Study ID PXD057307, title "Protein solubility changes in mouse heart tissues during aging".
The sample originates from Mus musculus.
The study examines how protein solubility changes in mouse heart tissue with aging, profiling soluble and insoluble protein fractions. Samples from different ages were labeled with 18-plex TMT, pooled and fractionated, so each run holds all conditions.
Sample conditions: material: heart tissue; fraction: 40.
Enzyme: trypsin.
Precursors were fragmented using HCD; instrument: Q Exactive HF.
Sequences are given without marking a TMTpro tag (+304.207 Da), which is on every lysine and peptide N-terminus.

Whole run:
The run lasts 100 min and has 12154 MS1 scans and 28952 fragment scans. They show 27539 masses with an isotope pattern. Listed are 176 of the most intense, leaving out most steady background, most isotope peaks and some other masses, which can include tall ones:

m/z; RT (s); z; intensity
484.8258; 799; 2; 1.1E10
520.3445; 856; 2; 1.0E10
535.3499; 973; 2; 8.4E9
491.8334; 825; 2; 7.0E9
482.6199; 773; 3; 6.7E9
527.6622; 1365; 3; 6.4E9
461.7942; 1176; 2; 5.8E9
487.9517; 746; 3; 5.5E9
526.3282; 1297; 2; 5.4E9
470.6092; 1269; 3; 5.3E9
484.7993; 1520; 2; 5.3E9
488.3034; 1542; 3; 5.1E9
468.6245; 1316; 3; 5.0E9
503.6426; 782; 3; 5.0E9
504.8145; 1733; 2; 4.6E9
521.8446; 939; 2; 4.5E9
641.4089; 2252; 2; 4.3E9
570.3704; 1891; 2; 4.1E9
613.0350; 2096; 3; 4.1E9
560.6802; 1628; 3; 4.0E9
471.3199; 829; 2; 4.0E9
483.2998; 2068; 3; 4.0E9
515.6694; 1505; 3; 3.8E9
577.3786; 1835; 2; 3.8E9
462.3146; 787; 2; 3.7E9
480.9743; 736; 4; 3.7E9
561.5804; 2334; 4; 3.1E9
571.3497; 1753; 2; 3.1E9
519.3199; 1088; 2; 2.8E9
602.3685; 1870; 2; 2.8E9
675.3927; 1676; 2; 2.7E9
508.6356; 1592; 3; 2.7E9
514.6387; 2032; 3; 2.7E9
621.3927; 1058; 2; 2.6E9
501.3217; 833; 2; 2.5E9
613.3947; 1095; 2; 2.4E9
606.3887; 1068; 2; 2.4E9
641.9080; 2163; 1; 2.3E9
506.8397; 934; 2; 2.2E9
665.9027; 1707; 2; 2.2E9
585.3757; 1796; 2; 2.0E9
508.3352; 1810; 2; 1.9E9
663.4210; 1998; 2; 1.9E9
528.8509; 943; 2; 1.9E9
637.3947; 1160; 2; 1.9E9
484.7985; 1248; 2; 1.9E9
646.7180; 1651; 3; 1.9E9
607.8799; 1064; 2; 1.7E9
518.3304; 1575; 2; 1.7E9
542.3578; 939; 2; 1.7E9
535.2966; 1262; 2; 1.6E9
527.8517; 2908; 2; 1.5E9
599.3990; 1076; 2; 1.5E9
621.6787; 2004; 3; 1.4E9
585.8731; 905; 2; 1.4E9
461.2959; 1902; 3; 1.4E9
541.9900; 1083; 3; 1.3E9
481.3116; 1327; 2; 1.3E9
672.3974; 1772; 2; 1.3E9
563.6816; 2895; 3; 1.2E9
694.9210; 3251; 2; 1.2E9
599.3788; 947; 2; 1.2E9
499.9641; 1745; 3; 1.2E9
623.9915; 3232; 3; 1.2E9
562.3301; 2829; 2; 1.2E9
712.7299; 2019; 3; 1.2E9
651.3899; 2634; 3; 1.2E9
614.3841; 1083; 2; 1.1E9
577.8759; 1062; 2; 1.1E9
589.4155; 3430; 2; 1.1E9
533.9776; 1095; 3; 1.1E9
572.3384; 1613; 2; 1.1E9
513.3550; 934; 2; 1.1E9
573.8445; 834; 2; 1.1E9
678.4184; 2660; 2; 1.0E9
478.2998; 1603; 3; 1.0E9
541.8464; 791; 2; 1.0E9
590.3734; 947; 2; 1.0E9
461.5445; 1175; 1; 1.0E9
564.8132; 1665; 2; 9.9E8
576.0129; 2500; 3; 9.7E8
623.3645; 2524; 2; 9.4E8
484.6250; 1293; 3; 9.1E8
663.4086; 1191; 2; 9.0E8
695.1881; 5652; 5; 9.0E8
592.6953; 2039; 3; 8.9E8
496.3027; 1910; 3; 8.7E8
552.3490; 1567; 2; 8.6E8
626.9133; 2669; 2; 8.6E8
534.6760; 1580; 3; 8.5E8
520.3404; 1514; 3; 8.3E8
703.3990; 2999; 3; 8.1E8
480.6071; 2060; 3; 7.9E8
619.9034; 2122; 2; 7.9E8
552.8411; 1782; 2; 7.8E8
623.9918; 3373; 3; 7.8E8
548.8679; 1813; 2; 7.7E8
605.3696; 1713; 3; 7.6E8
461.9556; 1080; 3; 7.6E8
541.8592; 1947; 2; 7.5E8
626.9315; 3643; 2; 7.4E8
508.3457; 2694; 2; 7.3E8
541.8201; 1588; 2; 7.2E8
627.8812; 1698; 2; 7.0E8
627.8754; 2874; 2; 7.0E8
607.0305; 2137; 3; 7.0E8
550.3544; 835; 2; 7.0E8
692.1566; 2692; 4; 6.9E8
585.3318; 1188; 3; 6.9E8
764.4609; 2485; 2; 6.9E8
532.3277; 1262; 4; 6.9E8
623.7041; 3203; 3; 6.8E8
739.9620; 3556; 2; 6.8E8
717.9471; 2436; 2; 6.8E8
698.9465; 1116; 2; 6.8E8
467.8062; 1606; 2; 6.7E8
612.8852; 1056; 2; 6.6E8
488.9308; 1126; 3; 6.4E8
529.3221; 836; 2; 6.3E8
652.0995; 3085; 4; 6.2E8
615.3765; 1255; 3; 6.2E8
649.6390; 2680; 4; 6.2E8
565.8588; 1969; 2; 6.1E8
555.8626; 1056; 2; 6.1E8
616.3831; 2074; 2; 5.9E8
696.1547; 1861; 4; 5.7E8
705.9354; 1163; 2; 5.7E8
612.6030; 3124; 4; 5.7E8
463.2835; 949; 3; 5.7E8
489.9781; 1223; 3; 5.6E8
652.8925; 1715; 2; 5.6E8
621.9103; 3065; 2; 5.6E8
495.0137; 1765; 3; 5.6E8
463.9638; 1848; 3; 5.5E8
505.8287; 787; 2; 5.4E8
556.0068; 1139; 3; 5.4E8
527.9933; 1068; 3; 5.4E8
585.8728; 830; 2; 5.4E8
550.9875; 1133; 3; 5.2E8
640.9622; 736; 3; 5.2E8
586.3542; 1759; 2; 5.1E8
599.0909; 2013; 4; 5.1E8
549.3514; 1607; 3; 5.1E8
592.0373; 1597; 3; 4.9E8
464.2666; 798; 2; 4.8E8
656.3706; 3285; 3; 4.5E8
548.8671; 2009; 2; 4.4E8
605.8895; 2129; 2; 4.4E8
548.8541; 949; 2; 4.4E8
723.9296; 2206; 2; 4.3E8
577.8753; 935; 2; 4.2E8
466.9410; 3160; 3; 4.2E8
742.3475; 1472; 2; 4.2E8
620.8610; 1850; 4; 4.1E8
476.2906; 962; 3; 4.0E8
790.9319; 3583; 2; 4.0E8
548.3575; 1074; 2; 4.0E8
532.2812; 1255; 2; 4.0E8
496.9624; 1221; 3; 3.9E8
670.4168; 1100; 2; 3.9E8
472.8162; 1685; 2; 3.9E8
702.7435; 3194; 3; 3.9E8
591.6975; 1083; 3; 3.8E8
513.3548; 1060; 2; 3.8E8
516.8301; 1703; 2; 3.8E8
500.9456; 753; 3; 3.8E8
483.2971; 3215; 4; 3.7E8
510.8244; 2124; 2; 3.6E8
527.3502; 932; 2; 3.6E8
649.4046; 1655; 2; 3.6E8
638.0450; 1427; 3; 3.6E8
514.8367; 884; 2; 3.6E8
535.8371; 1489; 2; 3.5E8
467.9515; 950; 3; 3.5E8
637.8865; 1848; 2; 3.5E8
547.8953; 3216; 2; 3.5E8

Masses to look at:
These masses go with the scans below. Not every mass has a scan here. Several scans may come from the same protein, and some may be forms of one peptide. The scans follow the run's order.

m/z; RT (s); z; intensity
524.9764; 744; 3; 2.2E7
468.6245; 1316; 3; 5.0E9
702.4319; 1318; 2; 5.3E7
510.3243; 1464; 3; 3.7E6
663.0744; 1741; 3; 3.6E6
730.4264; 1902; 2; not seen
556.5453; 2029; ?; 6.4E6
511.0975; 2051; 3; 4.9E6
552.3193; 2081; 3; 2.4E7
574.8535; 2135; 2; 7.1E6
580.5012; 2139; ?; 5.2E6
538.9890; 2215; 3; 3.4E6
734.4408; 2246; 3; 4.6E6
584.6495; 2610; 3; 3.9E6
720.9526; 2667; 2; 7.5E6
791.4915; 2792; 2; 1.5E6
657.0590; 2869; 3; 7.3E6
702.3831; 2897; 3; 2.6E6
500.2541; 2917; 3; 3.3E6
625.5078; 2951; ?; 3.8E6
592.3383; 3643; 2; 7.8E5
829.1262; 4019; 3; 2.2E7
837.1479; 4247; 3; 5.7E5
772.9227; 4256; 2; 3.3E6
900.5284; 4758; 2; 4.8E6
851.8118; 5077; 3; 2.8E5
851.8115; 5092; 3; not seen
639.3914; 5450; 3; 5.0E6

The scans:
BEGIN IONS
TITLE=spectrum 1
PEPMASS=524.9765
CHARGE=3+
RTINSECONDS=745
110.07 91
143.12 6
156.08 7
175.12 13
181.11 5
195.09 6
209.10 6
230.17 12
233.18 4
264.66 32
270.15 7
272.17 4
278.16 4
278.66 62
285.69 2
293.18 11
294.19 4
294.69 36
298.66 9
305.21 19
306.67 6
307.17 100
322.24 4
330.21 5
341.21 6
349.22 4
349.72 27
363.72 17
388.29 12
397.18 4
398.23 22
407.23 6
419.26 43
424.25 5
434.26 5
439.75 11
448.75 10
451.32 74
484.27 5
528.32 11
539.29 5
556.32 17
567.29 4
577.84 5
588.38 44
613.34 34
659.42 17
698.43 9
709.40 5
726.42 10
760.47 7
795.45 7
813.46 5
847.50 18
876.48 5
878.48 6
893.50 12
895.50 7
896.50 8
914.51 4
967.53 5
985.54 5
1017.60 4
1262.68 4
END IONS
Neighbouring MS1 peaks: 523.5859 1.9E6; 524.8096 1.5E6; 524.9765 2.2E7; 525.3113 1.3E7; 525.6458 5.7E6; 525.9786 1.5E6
Peak labels: 451.32: y1, 588.38: y2, 294.69: y2^2, 659.42: y3, 330.21: y3^2, 760.47: y4, 847.50: y5, 424.25: y5^2, 1017.60: y7, 577.84: y8^2, 419.26: b1, 556.32: b2, 278.66: b2^2, 613.34: b3, 307.17: b3^2, 726.42: b4, 363.72: b4^2, 813.46: b5, 407.23: b5^2, 914.51: b6, 985.54: b7, 539.29: b2-17, 270.15: b2-17^2, 298.66: b3-17^2, 709.40: b4-17, 795.45: b5-18, 398.23: b5-18^2, 896.50: b6-18, 448.75: b6-18^2, 967.53: b7-18, 484.27: b7-18^2, 528.32: a2, 698.43: a4, 181.11: AH-28 internal, 195.09: HG internal, 209.10: AH internal, 397.18: STAH internal, 110.07: immonium H, 305.21: whole tag
Match: NHGISTAHK
Probability: 99%
Alternative assignments: -

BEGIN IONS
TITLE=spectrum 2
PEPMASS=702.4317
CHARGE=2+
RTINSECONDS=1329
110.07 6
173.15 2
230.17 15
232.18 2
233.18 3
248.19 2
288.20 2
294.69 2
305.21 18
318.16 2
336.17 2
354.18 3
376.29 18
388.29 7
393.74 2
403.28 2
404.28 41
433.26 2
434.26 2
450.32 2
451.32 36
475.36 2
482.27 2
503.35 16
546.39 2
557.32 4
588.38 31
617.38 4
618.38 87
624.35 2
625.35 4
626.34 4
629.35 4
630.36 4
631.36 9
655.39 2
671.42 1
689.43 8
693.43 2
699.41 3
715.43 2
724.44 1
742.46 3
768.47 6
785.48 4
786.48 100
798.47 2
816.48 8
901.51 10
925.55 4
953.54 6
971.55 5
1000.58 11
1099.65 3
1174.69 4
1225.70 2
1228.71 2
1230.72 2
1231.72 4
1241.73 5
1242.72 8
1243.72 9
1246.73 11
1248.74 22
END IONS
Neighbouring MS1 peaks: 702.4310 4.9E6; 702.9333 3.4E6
Peak labels: 451.32: y1, 588.38: y2, 689.43: y3, 786.48: y4, 393.74: y4^2, 901.51: y5, 1000.58: y6, 404.28: b1, 503.35: b2, 618.38: b3, 715.43: b4, 816.48: b5, 953.54: b6, 671.42: y3-18, 768.47: y4-18, 798.47: b5-18, 376.29: a1, 475.36: a2, 925.55: a6, 693.43: p-18^2, 318.16: PTH-18 internal, 336.17: PTH internal, 110.07: immonium H, 305.21: whole tag
Match: VVDPTHK
Probability: 99%
Alternative assignments: -

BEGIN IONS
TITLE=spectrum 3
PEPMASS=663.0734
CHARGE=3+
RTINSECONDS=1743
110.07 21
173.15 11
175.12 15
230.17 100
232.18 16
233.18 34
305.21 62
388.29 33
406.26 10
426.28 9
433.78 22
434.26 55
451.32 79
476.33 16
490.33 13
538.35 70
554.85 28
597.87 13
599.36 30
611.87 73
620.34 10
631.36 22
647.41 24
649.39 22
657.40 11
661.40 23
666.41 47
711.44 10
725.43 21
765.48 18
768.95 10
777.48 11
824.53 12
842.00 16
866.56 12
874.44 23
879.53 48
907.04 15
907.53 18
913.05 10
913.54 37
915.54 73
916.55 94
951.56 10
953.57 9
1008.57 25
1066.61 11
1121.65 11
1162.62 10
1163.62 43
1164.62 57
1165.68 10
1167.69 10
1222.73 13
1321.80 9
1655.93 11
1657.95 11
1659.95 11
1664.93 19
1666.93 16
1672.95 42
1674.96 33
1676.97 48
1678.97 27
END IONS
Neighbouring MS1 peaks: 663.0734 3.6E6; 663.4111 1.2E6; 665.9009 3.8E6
Peak labels: 451.32: y1, 538.35: y2, 666.41: y3, 765.48: y4, 879.53: y5, 1008.57: y6, 1121.65: y7, 777.48: y8^2, 434.26: b1, 866.56: b2, 433.78: b2^2, 490.33: b3^2, 554.85: b4^2, 1222.73: b5, 611.87: b5^2, 1321.80: b6, 661.40: b6^2, 725.43: b7^2, 768.95: b8^2, 649.39: y3-17, 406.26: a1, 657.40: p-17^3, 305.21: whole tag
Match: EKIENVQSK
Probability: 99%
Alternative assignments: -

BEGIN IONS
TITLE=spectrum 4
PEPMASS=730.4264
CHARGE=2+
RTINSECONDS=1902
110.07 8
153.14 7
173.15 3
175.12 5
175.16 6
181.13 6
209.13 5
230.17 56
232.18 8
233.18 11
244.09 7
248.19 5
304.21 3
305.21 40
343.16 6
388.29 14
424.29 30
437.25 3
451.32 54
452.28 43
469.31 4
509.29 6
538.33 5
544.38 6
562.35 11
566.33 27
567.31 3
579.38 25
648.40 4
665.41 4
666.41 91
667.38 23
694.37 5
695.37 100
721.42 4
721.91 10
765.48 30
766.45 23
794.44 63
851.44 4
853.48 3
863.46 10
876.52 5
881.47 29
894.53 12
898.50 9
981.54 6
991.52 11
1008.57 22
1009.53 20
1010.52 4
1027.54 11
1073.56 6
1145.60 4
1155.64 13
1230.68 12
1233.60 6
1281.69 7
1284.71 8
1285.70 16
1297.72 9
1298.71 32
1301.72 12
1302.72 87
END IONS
Peak labels: 451.32: y1, 579.38: y2, 666.41: y3, 765.48: y4, 894.53: y5, 1008.57: y6, 452.28: b1, 566.33: b2, 695.37: b3, 794.44: b4, 881.47: b5, 1009.53: b6, 562.35: y2-17, 648.40: y3-18, 876.52: y5-18, 863.46: b5-18, 991.52: b6-18, 424.29: a1, 538.33: a2, 667.38: a3, 766.45: a4, 853.48: a5, 981.54: a6, 721.42: p-18^2, 721.91: p-17^2, 244.09: NE internal, 343.16: NEV internal, 305.21: whole tag
Match: FNEVSQK
Probability: 99%
Alternative assignments: -

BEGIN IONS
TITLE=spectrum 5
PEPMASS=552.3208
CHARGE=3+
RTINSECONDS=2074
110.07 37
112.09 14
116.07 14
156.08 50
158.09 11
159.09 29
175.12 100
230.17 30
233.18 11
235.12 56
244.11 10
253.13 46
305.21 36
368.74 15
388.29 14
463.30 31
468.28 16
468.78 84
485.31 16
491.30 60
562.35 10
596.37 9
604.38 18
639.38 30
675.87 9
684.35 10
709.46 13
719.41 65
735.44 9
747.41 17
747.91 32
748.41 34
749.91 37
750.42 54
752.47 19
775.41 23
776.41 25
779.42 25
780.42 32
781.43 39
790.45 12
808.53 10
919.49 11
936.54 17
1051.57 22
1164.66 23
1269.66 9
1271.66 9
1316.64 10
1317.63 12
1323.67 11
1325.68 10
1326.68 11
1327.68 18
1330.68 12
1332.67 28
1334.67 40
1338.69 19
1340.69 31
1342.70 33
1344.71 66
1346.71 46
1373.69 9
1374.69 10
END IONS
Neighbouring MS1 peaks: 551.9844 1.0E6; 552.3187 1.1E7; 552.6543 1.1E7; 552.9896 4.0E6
Peak labels: 175.12: y1, 368.74: y3^2, 936.54: y5, 468.78: y5^2, 1051.57: y6, 1164.66: y7, 491.30: b1, 604.38: b2, 719.41: b3, 790.45: b4, 919.49: b5, 158.09: y1-17, 463.30: a1, 112.09: immonium R-17, 159.09: immonium W, 305.21: whole tag
Match: WIDAEKER
Probability: 99%
Alternative assignments: -

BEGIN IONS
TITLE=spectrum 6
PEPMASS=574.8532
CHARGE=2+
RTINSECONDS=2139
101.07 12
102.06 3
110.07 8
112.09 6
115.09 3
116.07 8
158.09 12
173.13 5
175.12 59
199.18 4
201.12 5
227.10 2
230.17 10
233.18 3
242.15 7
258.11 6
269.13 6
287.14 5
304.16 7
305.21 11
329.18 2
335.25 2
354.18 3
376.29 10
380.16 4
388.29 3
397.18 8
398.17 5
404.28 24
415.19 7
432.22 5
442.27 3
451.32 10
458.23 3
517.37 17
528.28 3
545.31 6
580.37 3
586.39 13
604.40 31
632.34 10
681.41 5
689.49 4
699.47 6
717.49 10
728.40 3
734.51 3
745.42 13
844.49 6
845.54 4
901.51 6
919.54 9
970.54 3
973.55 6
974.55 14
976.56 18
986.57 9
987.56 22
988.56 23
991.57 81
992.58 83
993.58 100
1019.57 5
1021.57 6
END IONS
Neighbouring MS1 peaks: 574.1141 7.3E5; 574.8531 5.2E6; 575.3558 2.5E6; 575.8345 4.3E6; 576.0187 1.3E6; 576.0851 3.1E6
Peak labels: 175.12: y1, 304.16: y2, 432.22: y3, 545.31: y4, 632.34: y5, 745.42: y6, 404.28: b1, 517.37: b2, 604.40: b3, 717.49: b4, 845.54: b5, 158.09: y1-17, 287.14: y2-17, 415.19: y3-17, 528.28: y4-17, 728.40: y6-17, 586.39: b3-18, 699.47: b4-18, 376.29: a1, 689.49: a4, 329.18: SLQ internal, 442.27: LSLQ internal, 458.23: SLQE internal, 101.07: immonium Q, 102.06: immonium E, 112.09: immonium R-17, 305.21: whole tag
Match: VLSLQER
Probability: 99%
Alternative assignments: -

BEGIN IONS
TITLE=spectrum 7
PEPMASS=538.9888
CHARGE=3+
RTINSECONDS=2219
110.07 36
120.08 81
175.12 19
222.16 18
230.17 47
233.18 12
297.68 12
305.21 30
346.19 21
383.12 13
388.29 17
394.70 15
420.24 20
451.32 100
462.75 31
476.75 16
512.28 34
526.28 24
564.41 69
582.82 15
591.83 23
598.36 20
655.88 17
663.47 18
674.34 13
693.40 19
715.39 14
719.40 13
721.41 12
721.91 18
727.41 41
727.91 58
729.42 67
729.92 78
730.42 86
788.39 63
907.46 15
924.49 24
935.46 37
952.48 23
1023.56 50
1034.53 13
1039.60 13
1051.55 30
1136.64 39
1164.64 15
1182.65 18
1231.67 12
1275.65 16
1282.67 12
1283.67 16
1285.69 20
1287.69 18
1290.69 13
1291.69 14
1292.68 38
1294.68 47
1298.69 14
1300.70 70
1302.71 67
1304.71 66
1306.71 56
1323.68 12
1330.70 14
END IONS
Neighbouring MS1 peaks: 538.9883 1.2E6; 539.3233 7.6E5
Peak labels: 451.32: y1, 564.41: y2, 663.47: y3, 598.36: y8^2, 420.24: b1, 346.19: b3^2, 952.48: b6, 476.75: b6^2, 1051.55: b7, 526.28: b7^2, 1164.64: b8, 582.82: b8^2, 674.34: b3-17, 788.39: b5-17, 394.70: b5-17^2, 935.46: b6-17, 1034.53: b7-17, 924.49: a6, 1023.56: a7, 1136.64: a8, 120.08: immonium F, 305.21: whole tag
Match: DRDGGFVLK
Probability: 99%
Alternative assignments: -

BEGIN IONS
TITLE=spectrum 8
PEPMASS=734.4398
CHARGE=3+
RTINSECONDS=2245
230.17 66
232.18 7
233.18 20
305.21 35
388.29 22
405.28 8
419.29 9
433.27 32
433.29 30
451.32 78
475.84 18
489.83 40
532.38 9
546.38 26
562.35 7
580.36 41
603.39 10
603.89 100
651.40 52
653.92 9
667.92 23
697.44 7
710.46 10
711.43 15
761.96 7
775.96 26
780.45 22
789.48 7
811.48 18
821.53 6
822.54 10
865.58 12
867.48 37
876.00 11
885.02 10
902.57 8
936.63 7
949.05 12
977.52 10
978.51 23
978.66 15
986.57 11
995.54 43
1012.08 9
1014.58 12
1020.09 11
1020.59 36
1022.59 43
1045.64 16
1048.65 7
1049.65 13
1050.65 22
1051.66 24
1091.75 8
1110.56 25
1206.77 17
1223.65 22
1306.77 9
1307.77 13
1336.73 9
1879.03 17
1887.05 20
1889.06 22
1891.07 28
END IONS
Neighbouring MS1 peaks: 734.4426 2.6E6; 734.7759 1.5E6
Peak labels: 451.32: y1, 580.36: y2, 651.40: y3, 780.45: y4, 867.48: y5, 995.54: y6, 1110.56: y7, 1223.65: y8, 1336.73: y9, 885.02: y10^2, 433.27: b1, 865.58: b2, 433.29: b2^2, 978.66: b3, 489.83: b3^2, 1091.75: b4, 546.38: b4^2, 1206.77: b5, 603.89: b5^2, 667.92: b6^2, 711.43: b7^2, 775.96: b8^2, 811.48: b9^2, 876.00: b10^2, 562.35: y2-18, 977.52: y6-18, 978.51: y6-17, 405.28: a1, 305.21: whole tag
Match: QKILDQSEAEK
Probability: 99%
Alternative assignments: -

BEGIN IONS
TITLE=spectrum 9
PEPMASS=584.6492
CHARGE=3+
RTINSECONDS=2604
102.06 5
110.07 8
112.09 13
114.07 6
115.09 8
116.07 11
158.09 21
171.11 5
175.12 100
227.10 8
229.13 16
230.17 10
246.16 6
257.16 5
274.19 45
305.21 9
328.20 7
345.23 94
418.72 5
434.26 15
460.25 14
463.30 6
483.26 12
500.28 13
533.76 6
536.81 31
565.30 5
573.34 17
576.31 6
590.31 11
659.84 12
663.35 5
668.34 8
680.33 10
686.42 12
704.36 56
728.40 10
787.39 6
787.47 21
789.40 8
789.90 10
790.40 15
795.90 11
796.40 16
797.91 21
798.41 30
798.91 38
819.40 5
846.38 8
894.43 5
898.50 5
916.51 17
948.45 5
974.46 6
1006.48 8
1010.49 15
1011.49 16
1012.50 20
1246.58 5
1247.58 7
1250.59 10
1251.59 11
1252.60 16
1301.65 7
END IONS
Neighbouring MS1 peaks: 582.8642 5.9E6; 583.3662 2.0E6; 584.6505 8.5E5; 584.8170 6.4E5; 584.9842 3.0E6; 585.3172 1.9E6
Peak labels: 175.12: y1, 246.16: y2, 345.23: y3, 460.25: y4, 573.34: y5, 686.42: y6, 787.47: y7, 916.51: y8, 536.81: y9^2, 659.84: y11^2, 434.26: b1, 565.30: b2, 680.33: b3, 418.72: b4^2, 533.76: b6^2, 590.31: b7^2, 704.36: b9^2, 158.09: y1-17, 229.13: y2-17, 328.20: y3-17, 898.50: y8-18, 1301.65: y11-17, 819.40: b4-17, 948.45: b5-17, 171.11: VA internal, 500.28: RETL internal, 102.06: immonium E, 112.09: immonium R-17, 305.21: whole tag
Match: EMDRETLIDVAR
Probability: 99%
Alternative assignments: -

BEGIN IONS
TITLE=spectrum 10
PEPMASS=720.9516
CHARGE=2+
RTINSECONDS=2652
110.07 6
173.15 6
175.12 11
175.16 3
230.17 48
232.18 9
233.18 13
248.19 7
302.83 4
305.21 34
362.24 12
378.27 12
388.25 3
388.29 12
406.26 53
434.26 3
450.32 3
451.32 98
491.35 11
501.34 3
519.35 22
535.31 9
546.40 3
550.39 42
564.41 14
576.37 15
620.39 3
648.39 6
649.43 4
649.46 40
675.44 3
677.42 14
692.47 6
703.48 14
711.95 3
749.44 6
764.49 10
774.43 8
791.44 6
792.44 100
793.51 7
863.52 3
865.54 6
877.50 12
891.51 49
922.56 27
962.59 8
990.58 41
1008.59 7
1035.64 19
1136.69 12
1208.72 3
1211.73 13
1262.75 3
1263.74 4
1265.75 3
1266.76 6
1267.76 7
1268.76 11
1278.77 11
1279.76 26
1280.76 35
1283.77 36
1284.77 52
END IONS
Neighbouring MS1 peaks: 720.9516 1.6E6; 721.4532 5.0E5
Peak labels: 451.32: y1, 550.39: y2, 649.46: y3, 764.49: y4, 865.54: y5, 922.56: y6, 1035.64: y7, 406.26: b1, 519.35: b2, 576.37: b3, 677.42: b4, 792.44: b5, 891.51: b6, 990.58: b7, 501.34: b2-18, 774.43: b5-18, 378.27: a1, 491.35: a2, 863.52: a6, 962.59: a7, 711.95: p-18^2, 305.21: whole tag
Match: TLGTDVVK
Probability: 99%
Alternative assignments: -

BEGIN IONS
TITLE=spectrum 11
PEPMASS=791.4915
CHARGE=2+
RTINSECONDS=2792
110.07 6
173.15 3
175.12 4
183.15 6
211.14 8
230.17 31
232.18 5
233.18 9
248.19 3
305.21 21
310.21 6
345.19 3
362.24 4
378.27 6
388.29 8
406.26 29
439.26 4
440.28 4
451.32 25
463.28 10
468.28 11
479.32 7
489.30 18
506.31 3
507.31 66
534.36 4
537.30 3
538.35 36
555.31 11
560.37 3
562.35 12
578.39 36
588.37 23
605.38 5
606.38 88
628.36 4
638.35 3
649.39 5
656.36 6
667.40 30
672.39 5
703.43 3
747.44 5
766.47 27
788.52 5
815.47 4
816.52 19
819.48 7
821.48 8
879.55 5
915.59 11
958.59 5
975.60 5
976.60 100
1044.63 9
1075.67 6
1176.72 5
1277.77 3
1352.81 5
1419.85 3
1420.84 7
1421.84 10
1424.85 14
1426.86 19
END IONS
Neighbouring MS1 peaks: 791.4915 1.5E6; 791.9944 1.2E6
Peak labels: 451.32: y1, 538.35: y2, 667.40: y3, 766.47: y4, 879.55: y5, 976.60: y6, 1075.67: y7, 1176.72: y8, 406.26: b1, 507.31: b2, 606.38: b3, 703.43: b4, 816.52: b5, 915.59: b6, 1044.63: b7, 649.39: y3-18, 958.59: y6-18, 489.30: b2-18, 588.37: b3-18, 378.27: a1, 479.32: a2, 578.39: a3, 788.52: a5, 183.15: PI-28 internal, 211.14: PI internal, 310.21: VPI internal, 439.26: PIVE internal, 305.21: whole tag
Match: TTVPIVESK
Probability: 99%
Alternative assignments: -

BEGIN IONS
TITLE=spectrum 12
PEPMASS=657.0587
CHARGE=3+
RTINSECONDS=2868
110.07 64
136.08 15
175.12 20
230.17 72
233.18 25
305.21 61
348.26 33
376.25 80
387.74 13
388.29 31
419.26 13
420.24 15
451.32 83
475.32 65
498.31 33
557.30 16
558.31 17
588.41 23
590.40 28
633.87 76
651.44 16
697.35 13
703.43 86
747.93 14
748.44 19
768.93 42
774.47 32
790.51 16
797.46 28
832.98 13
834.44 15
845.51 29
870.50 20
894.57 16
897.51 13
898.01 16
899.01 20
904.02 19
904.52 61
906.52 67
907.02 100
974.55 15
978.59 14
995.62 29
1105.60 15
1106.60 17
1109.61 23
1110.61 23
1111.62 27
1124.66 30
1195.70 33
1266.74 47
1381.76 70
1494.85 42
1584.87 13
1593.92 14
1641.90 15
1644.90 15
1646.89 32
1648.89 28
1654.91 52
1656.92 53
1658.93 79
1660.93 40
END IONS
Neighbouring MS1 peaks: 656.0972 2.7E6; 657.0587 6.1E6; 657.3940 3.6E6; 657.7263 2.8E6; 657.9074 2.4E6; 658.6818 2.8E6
Peak labels: 451.32: y1, 894.57: y5, 995.62: y6, 498.31: y6^2, 1124.66: y7, 1195.70: y8, 1266.74: y9, 633.87: y9^2, 1381.76: y10, 1494.85: y11, 747.93: y11^2, 1593.92: y12, 797.46: y12^2, 376.25: b1, 475.32: b2, 588.41: b3, 703.43: b4, 774.47: b5, 845.51: b6, 974.55: b7, 590.40: y2-17, 790.51: y4-17, 978.59: y6-17, 348.26: a1, 305.21: whole tag, 748.44: y11^2 M+1
Match: AVIDAAETSSLRK
Probability: 99%
Alternative assignments: -

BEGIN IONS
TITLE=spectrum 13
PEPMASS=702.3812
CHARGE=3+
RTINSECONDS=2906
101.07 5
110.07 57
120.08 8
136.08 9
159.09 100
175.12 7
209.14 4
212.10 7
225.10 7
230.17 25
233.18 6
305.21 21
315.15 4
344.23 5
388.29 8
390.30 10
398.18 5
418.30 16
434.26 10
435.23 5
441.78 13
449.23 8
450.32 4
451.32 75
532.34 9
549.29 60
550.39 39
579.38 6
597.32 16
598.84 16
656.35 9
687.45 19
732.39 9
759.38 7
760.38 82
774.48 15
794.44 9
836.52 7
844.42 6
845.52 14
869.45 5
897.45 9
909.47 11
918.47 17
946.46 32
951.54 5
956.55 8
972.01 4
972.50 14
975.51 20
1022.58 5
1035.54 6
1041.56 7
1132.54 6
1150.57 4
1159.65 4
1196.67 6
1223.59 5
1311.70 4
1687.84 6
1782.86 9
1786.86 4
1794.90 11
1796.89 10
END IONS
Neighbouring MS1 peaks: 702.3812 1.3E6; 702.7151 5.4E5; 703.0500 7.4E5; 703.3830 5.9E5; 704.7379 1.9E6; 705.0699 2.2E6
Peak labels: 451.32: y1, 550.39: y2, 687.45: y3, 344.23: y3^2, 774.48: y4, 845.52: y5, 1159.65: y7, 434.26: b1, 549.29: b2, 760.38: b4, 946.46: b5, 1132.54: b6, 956.55: y6-17, 732.39: a4, 918.47: a5, 212.10: PN internal, 225.10: SH internal, 315.15: WQ internal, 398.18: PNW internal, 101.07: immonium Q, 110.07: immonium H, 159.09: immonium W, 305.21: whole tag
Match: EDPNWWQASHVK
Probability: 90%
Alternative assignments: -

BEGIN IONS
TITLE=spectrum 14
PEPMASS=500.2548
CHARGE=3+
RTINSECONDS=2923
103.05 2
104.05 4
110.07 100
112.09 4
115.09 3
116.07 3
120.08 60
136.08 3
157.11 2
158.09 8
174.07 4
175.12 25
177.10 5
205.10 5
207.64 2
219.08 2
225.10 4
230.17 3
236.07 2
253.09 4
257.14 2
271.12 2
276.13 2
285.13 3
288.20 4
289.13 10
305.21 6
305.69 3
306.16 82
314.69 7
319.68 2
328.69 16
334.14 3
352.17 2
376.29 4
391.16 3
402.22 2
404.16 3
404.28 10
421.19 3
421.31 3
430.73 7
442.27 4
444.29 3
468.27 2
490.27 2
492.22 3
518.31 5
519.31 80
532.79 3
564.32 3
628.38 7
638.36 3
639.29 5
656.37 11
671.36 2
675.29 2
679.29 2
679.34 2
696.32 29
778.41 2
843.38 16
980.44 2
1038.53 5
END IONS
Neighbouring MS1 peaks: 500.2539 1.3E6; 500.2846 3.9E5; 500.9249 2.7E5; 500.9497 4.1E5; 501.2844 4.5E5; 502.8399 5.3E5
Peak labels: 175.12: y1, 306.16: y2, 421.19: y3, 492.22: y4, 639.29: y5, 696.32: y6, 843.38: y7, 980.44: y8, 404.28: b1, 519.31: b2, 656.37: b3, 328.69: b3^2, 402.22: b4^2, 430.73: b5^2, 157.11: y1-18, 158.09: y1-17, 289.13: y2-17, 404.16: y3-17, 679.29: y6-17, 638.36: b3-18, 319.68: b3-18^2, 376.29: a1, 628.38: a3, 177.10: FG-28 internal, 205.10: FG internal, 225.10: DH-28 internal, 253.09: DH internal, 257.14: HF-28 internal, 276.13: GFA internal, 285.13: HF internal, 334.14: FAD internal, 352.17: FGF internal, 391.16: GFAD internal, 104.05: immonium M, 110.07: immonium H, 112.09: immonium R-17, 120.08: immonium F, 305.21: whole tag
Match: VDHFGFADMR
Probability: 99%
Alternative assignments: -

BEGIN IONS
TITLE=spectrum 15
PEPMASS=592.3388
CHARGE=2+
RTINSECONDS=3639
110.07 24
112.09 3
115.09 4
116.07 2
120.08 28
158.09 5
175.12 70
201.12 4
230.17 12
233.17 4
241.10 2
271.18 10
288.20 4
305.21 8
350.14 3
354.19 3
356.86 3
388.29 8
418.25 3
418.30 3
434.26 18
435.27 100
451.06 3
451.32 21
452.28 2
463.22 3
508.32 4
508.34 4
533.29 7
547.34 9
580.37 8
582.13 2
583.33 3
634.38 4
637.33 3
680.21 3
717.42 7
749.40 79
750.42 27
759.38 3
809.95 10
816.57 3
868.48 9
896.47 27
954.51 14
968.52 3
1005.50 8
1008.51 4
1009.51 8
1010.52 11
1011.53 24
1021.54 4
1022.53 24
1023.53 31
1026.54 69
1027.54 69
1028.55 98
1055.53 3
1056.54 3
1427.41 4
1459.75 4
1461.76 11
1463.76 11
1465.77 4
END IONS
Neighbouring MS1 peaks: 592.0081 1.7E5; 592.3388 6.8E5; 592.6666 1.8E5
Peak labels: 175.12: y1, 288.20: y2, 435.27: y3, 637.33: y5, 750.42: y6, 434.26: b1, 547.34: b2, 634.38: b3, 749.40: b4, 896.47: b5, 158.09: y1-17, 271.18: y2-17, 418.25: y3-17, 868.48: a5, 583.33: p-18^2, 201.12: LS internal, 350.14: SDF internal, 463.22: LSDF internal, 112.09: immonium R-17, 120.08: immonium F, 305.21: whole tag
Match: ELSDFLR
Probability: 85%
Alternative assignments: EISDFLR (10%)
The sequence fits with Ile and with Leu.

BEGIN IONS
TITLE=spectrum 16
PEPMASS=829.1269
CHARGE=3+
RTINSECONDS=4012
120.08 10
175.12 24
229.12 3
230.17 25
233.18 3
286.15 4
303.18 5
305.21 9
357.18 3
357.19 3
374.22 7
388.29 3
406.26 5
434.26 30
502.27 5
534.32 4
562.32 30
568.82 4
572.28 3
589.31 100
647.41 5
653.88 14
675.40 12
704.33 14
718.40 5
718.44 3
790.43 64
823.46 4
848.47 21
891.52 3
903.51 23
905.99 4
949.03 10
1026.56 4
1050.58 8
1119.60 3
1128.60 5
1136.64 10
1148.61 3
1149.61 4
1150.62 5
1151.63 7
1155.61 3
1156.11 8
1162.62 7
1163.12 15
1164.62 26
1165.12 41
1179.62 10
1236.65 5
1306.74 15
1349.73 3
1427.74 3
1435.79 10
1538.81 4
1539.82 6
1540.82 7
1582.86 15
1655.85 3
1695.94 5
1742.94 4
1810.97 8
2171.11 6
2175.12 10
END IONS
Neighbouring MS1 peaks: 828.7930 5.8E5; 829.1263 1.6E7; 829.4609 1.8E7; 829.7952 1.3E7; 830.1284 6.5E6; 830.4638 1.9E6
Peak labels: 175.12: y1, 303.18: y2, 374.22: y3, 502.27: y4, 589.31: y5, 704.33: y6, 1136.64: y7, 568.82: y7^2, 1306.74: y9, 653.88: y9^2, 1435.79: y10, 718.40: y10^2, 1582.86: y11, 1695.94: y12, 848.47: y12^2, 1810.97: y13, 905.99: y13^2, 1026.56: y15^2, 434.26: b1, 562.32: b2, 675.40: b3, 790.43: b4, 903.51: b5, 1050.58: b6, 1179.62: b7, 1236.65: b8, 1349.73: b9, 891.52: b10^2, 949.03: b11^2, 286.15: y2-17, 357.19: y3-17, 572.28: y5-17, 406.26: a1, 534.32: a2, 647.41: a3, 1151.63: a7, 823.46: p-17^3, 229.12: ID internal, 357.18: QID internal, 718.44: GIKD internal, 120.08: immonium F, 305.21: whole tag
Match: EQIDIFEGIKDSQAQR
Probability: 99%
Alternative assignments: -

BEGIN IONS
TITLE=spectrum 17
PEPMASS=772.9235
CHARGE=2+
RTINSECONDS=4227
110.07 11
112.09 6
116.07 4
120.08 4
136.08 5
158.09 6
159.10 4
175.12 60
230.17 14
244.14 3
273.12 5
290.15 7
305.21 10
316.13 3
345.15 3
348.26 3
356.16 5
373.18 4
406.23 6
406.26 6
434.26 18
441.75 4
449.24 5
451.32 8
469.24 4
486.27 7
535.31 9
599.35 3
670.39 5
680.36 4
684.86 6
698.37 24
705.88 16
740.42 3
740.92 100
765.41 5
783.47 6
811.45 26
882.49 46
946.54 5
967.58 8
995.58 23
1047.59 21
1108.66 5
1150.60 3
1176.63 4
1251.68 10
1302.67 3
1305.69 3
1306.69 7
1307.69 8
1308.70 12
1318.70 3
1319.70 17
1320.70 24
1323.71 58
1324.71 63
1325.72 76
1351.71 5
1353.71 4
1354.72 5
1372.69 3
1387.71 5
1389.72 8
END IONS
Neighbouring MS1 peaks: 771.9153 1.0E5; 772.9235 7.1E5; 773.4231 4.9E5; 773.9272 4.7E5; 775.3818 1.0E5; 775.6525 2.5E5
Peak labels: 175.12: y1, 290.15: y2, 434.26: b1, 535.31: b2, 698.37: b3, 811.45: b4, 882.49: b5, 995.58: b6, 1108.66: b7, 158.09: y1-17, 273.12: y2-17, 373.18: y3-64, 486.27: y4-64, 599.35: y5-64, 670.39: y6-64, 783.47: y7-64, 946.54: y8-64, 1047.59: y9-64, 680.36: b3-18, 406.26: a1, 967.58: a6, 740.92: p-64^2, 449.24: TYLA internal, 112.09: immonium R-17, 136.08: immonium Y, 305.21: whole tag
Match: ETYLAILM[Oxidation]DR
Probability: 99%
Alternative assignments: -

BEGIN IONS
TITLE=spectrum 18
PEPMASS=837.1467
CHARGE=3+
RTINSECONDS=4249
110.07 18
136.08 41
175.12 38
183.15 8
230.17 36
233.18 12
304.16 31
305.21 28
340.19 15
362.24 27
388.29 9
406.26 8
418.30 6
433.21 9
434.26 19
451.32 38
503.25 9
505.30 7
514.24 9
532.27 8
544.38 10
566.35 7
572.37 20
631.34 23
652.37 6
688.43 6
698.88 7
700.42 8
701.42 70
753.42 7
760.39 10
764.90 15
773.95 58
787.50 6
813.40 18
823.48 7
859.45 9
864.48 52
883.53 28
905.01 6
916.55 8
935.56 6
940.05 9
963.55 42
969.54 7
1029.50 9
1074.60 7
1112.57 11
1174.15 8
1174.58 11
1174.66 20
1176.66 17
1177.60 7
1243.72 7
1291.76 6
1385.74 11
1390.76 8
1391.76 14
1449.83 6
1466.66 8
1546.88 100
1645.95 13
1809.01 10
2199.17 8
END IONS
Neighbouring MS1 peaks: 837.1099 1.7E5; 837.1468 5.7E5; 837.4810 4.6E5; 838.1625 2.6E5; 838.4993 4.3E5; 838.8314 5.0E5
Peak labels: 175.12: y1, 304.16: y2, 433.21: y3, 532.27: y4, 631.34: y5, 760.39: y6, 859.45: y7, 1291.76: y8, 1449.83: y10, 1546.88: y11, 773.95: y11^2, 1645.95: y12, 823.48: y12^2, 1809.01: y13, 905.01: y13^2, 969.54: y14^2, 1074.60: y16^2, 362.24: b1, 572.37: b3, 701.42: b4, 864.48: b5, 963.55: b6, 940.05: b12^2, 544.38: a3, 935.56: a6, 340.19: PLE internal, 503.25: PLEY internal, 688.43: PSAK internal, 787.50: PSAKV internal, 916.55: PSAKVE internal, 136.08: immonium Y, 305.21: whole tag
Match: GPLEYVPSAKVEVVEER
Probability: 99%
Alternative assignments: -

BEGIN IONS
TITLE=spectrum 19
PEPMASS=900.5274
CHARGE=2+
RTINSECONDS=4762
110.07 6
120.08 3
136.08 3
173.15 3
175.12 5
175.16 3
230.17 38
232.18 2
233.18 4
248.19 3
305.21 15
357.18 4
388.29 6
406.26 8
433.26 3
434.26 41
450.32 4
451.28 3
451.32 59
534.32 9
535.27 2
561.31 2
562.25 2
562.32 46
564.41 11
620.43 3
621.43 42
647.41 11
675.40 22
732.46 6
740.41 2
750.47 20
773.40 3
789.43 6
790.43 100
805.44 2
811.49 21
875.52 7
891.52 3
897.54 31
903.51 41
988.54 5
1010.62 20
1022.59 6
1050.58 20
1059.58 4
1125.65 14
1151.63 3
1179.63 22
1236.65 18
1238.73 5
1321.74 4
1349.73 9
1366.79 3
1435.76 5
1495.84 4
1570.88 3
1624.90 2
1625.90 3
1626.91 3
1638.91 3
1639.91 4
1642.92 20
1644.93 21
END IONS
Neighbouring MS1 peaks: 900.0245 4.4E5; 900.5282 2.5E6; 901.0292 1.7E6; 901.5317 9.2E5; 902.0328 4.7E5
Against scan 16, this peptide measures about 685.32 Da lighter. Shared peaks include that scan's b2, b3, b4, b5, b6, b7, b8 and b9. Moved by the same mass: that scan's y7 to 451.32 (y1 here), y9 to 621.43 (y3 here), y10 to 750.47 (y4 here), y11 to 897.54 (y5 here), y12 to 1010.62 (y6 here).
Peak labels: 451.32: y1, 564.41: y2, 621.43: y3, 750.47: y4, 897.54: y5, 1010.62: y6, 1125.65: y7, 1238.73: y8, 1366.79: y9, 434.26: b1, 562.32: b2, 675.40: b3, 790.43: b4, 903.51: b5, 1050.58: b6, 1179.63: b7, 1236.65: b8, 1349.73: b9, 732.46: y4-18, 773.40: b4-17, 406.26: a1, 534.32: a2, 647.41: a3, 875.52: a5, 1022.59: a6, 1151.63: a7, 1321.74: a9, 891.52: p-18^2, 357.18: QID internal, 120.08: immonium F, 305.21: whole tag
Match: EQIDIFEGIK
Probability: 99%
Alternative assignments: -

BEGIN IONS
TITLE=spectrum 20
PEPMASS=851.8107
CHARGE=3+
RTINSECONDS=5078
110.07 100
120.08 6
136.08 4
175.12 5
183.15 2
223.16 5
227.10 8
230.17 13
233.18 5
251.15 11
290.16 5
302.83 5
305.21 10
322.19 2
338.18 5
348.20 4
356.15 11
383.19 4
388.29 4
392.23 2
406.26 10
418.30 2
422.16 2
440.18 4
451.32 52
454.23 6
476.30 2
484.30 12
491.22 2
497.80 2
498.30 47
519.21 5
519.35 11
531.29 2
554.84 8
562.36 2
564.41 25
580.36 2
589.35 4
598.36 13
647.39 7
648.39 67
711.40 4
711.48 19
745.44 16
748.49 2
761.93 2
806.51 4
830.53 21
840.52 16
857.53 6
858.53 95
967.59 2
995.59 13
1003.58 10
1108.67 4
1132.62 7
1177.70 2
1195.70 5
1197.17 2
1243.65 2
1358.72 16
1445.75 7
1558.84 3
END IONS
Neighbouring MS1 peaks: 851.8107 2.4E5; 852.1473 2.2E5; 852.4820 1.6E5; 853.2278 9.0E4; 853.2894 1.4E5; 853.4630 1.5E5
Peak labels: 451.32: y1, 564.41: y2, 711.48: y3, 840.52: y4, 1003.58: y5, 1132.62: y6, 1358.72: y8, 1445.75: y9, 1558.84: y10, 406.26: b1, 519.35: b2, 648.39: b3, 745.44: b4, 858.53: b5, 995.59: b6, 498.30: b6^2, 1108.67: b7, 554.84: b7^2, 1195.70: b8, 598.36: b8^2, 711.40: b10^2, 1243.65: y7-18, 1177.70: b8-18, 589.35: b8-18^2, 830.53: a5, 967.59: a6, 223.16: IH-28 internal, 227.10: EP internal, 251.15: IH internal, 338.18: HLS internal, 348.20: PIH internal, 356.15: PEE internal, 422.16: EEY internal, 440.18: YEF internal, 519.21: PEEY internal, 110.07: immonium H, 120.08: immonium F, 136.08: immonium Y, 305.21: whole tag
Match: TIEPIHLSPEEYEFLK
Probability: 99%
Alternative assignments: -

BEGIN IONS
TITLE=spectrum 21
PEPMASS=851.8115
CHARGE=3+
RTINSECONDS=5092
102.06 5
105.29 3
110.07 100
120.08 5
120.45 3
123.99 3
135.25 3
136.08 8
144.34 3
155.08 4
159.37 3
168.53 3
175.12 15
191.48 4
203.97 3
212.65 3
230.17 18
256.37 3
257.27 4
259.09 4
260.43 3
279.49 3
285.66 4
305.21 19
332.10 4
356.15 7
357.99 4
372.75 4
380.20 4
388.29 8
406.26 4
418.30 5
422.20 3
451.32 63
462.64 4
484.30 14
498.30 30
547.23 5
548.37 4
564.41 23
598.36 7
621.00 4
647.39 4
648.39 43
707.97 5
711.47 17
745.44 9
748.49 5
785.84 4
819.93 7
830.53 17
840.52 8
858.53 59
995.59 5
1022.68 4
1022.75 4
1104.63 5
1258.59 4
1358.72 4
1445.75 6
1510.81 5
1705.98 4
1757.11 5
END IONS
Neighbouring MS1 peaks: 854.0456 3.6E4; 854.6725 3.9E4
Same precursor as scan 20 and at about the same time. Shared peaks include scan 20's b6^2, b8^2, y1, y2, y3, y4, y8 and y9.
Peak labels: 451.32: y1, 564.41: y2, 711.47: y3, 840.52: y4, 1358.72: y8, 1445.75: y9, 406.26: b1, 648.39: b3, 745.44: b4, 858.53: b5, 995.59: b6, 498.30: b6^2, 598.36: b8^2, 830.53: a5, 259.09: EE internal, 356.15: PEE internal, 102.06: immonium E, 110.07: immonium H, 120.08: immonium F, 136.08: immonium Y, 305.21: whole tag
Match: TIEPIHLSPEEYEFLK
Probability: 99%
Alternative assignments: -

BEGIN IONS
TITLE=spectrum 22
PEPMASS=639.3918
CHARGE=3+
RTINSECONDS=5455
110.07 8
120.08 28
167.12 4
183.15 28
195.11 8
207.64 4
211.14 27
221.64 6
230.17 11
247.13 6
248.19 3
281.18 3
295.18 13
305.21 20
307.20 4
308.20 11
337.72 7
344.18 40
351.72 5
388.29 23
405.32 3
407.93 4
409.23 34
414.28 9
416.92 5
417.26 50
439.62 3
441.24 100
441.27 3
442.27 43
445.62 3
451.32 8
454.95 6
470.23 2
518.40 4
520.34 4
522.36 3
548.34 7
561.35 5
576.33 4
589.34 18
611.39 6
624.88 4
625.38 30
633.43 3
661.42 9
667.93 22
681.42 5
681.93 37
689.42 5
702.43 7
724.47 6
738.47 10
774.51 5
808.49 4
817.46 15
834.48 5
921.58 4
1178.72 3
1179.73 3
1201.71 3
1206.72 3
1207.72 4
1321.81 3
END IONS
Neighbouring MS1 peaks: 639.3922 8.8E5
Peak labels: 247.13: y2, 344.18: y3, 441.24: y4, 442.27: b1, 221.64: b1^2, 589.34: b2, 295.18: b2^2, 702.43: b3, 351.72: b3^2, 817.46: b4, 409.23: b4^2, 625.38: b5^2, 681.93: b6^2, 738.47: b7^2, 414.28: a1, 561.35: a2, 167.12: PP-28 internal, 183.15: LP-28 internal, 195.11: PP internal, 211.14: LP internal, 308.20: LPP internal, 520.34: DK-28 internal, 548.34: DK internal, 661.42: IDK internal, 774.51: IDKL internal, 808.49: FIDK internal, 110.07: immonium H, 120.08: immonium F, 305.21: whole tag
Match: HFIDKLLPPID
Probability: 99%
Alternative assignments: -

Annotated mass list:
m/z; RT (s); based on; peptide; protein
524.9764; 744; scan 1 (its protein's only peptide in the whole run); NHGISTAHK; Acp1 (rests on one peptide)
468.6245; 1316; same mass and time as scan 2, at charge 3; VVDPTHK; Serpina1d (or a close relative)
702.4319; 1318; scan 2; VVDPTHK; Serpina1d (or a close relative)
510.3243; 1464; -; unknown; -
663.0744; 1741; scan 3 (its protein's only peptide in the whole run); EKIENVQSK; Fryl (rests on one peptide)
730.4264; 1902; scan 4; FNEVSQK; Fbn1
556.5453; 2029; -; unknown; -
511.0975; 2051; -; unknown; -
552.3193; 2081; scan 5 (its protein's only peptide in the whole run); WIDAEKER; Spg7 (rests on one peptide)
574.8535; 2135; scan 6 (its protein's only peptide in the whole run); VLSLQER; Trip11 (rests on one peptide)
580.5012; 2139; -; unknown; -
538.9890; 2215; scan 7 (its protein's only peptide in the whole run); DRDGGFVLK; Obsl1 (rests on one peptide)
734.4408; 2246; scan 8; QKILDQSEAEK; Mvp
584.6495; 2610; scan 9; EMDRETLIDVAR; Cct6a
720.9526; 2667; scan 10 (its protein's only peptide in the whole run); TLGTDVVK; Kif16b (rests on one peptide)
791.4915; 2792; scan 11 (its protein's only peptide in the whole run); TTVPIVESK; Thoc2 (rests on one peptide)
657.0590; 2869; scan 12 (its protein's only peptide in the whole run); AVIDAAETSSLRK; Trim25 (rests on one peptide)
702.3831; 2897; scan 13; EDPNWWQASHVK; -
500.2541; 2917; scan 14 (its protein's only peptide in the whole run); VDHFGFADMR; Prcp (rests on one peptide)
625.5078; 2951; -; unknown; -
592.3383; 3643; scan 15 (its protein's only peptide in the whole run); ELSDFLR; Bzw2 (or a close relative) (rests on one peptide)
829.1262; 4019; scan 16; EQIDIFEGIKDSQAQR; Suclg2
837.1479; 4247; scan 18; GPLEYVPSAKVEVVEER; Mvp
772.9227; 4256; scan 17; ETYLAILM[Oxidation]DR; Suclg2
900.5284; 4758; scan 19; EQIDIFEGIK; Suclg2
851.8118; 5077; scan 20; TIEPIHLSPEEYEFLK; Prorp
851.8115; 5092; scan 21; TIEPIHLSPEEYEFLK; Prorp
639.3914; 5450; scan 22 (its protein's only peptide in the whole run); HFIDKLLPPID; Lypla1 (rests on one peptide)

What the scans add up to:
- Scans 8 and 18: 2 peptides of Major vault protein (Mvp, Q9EQK5). These scans cover residues 361-377 and 691-701 of its 861 residues.
- Scans 16, 17 and 19: 3 peptides of Succinate--CoA ligase [GDP-forming] subunit beta, mitochondrial (Suclg2, Q9Z2I8). These scans cover residues 152-161 and 192-207 of its 433 residues.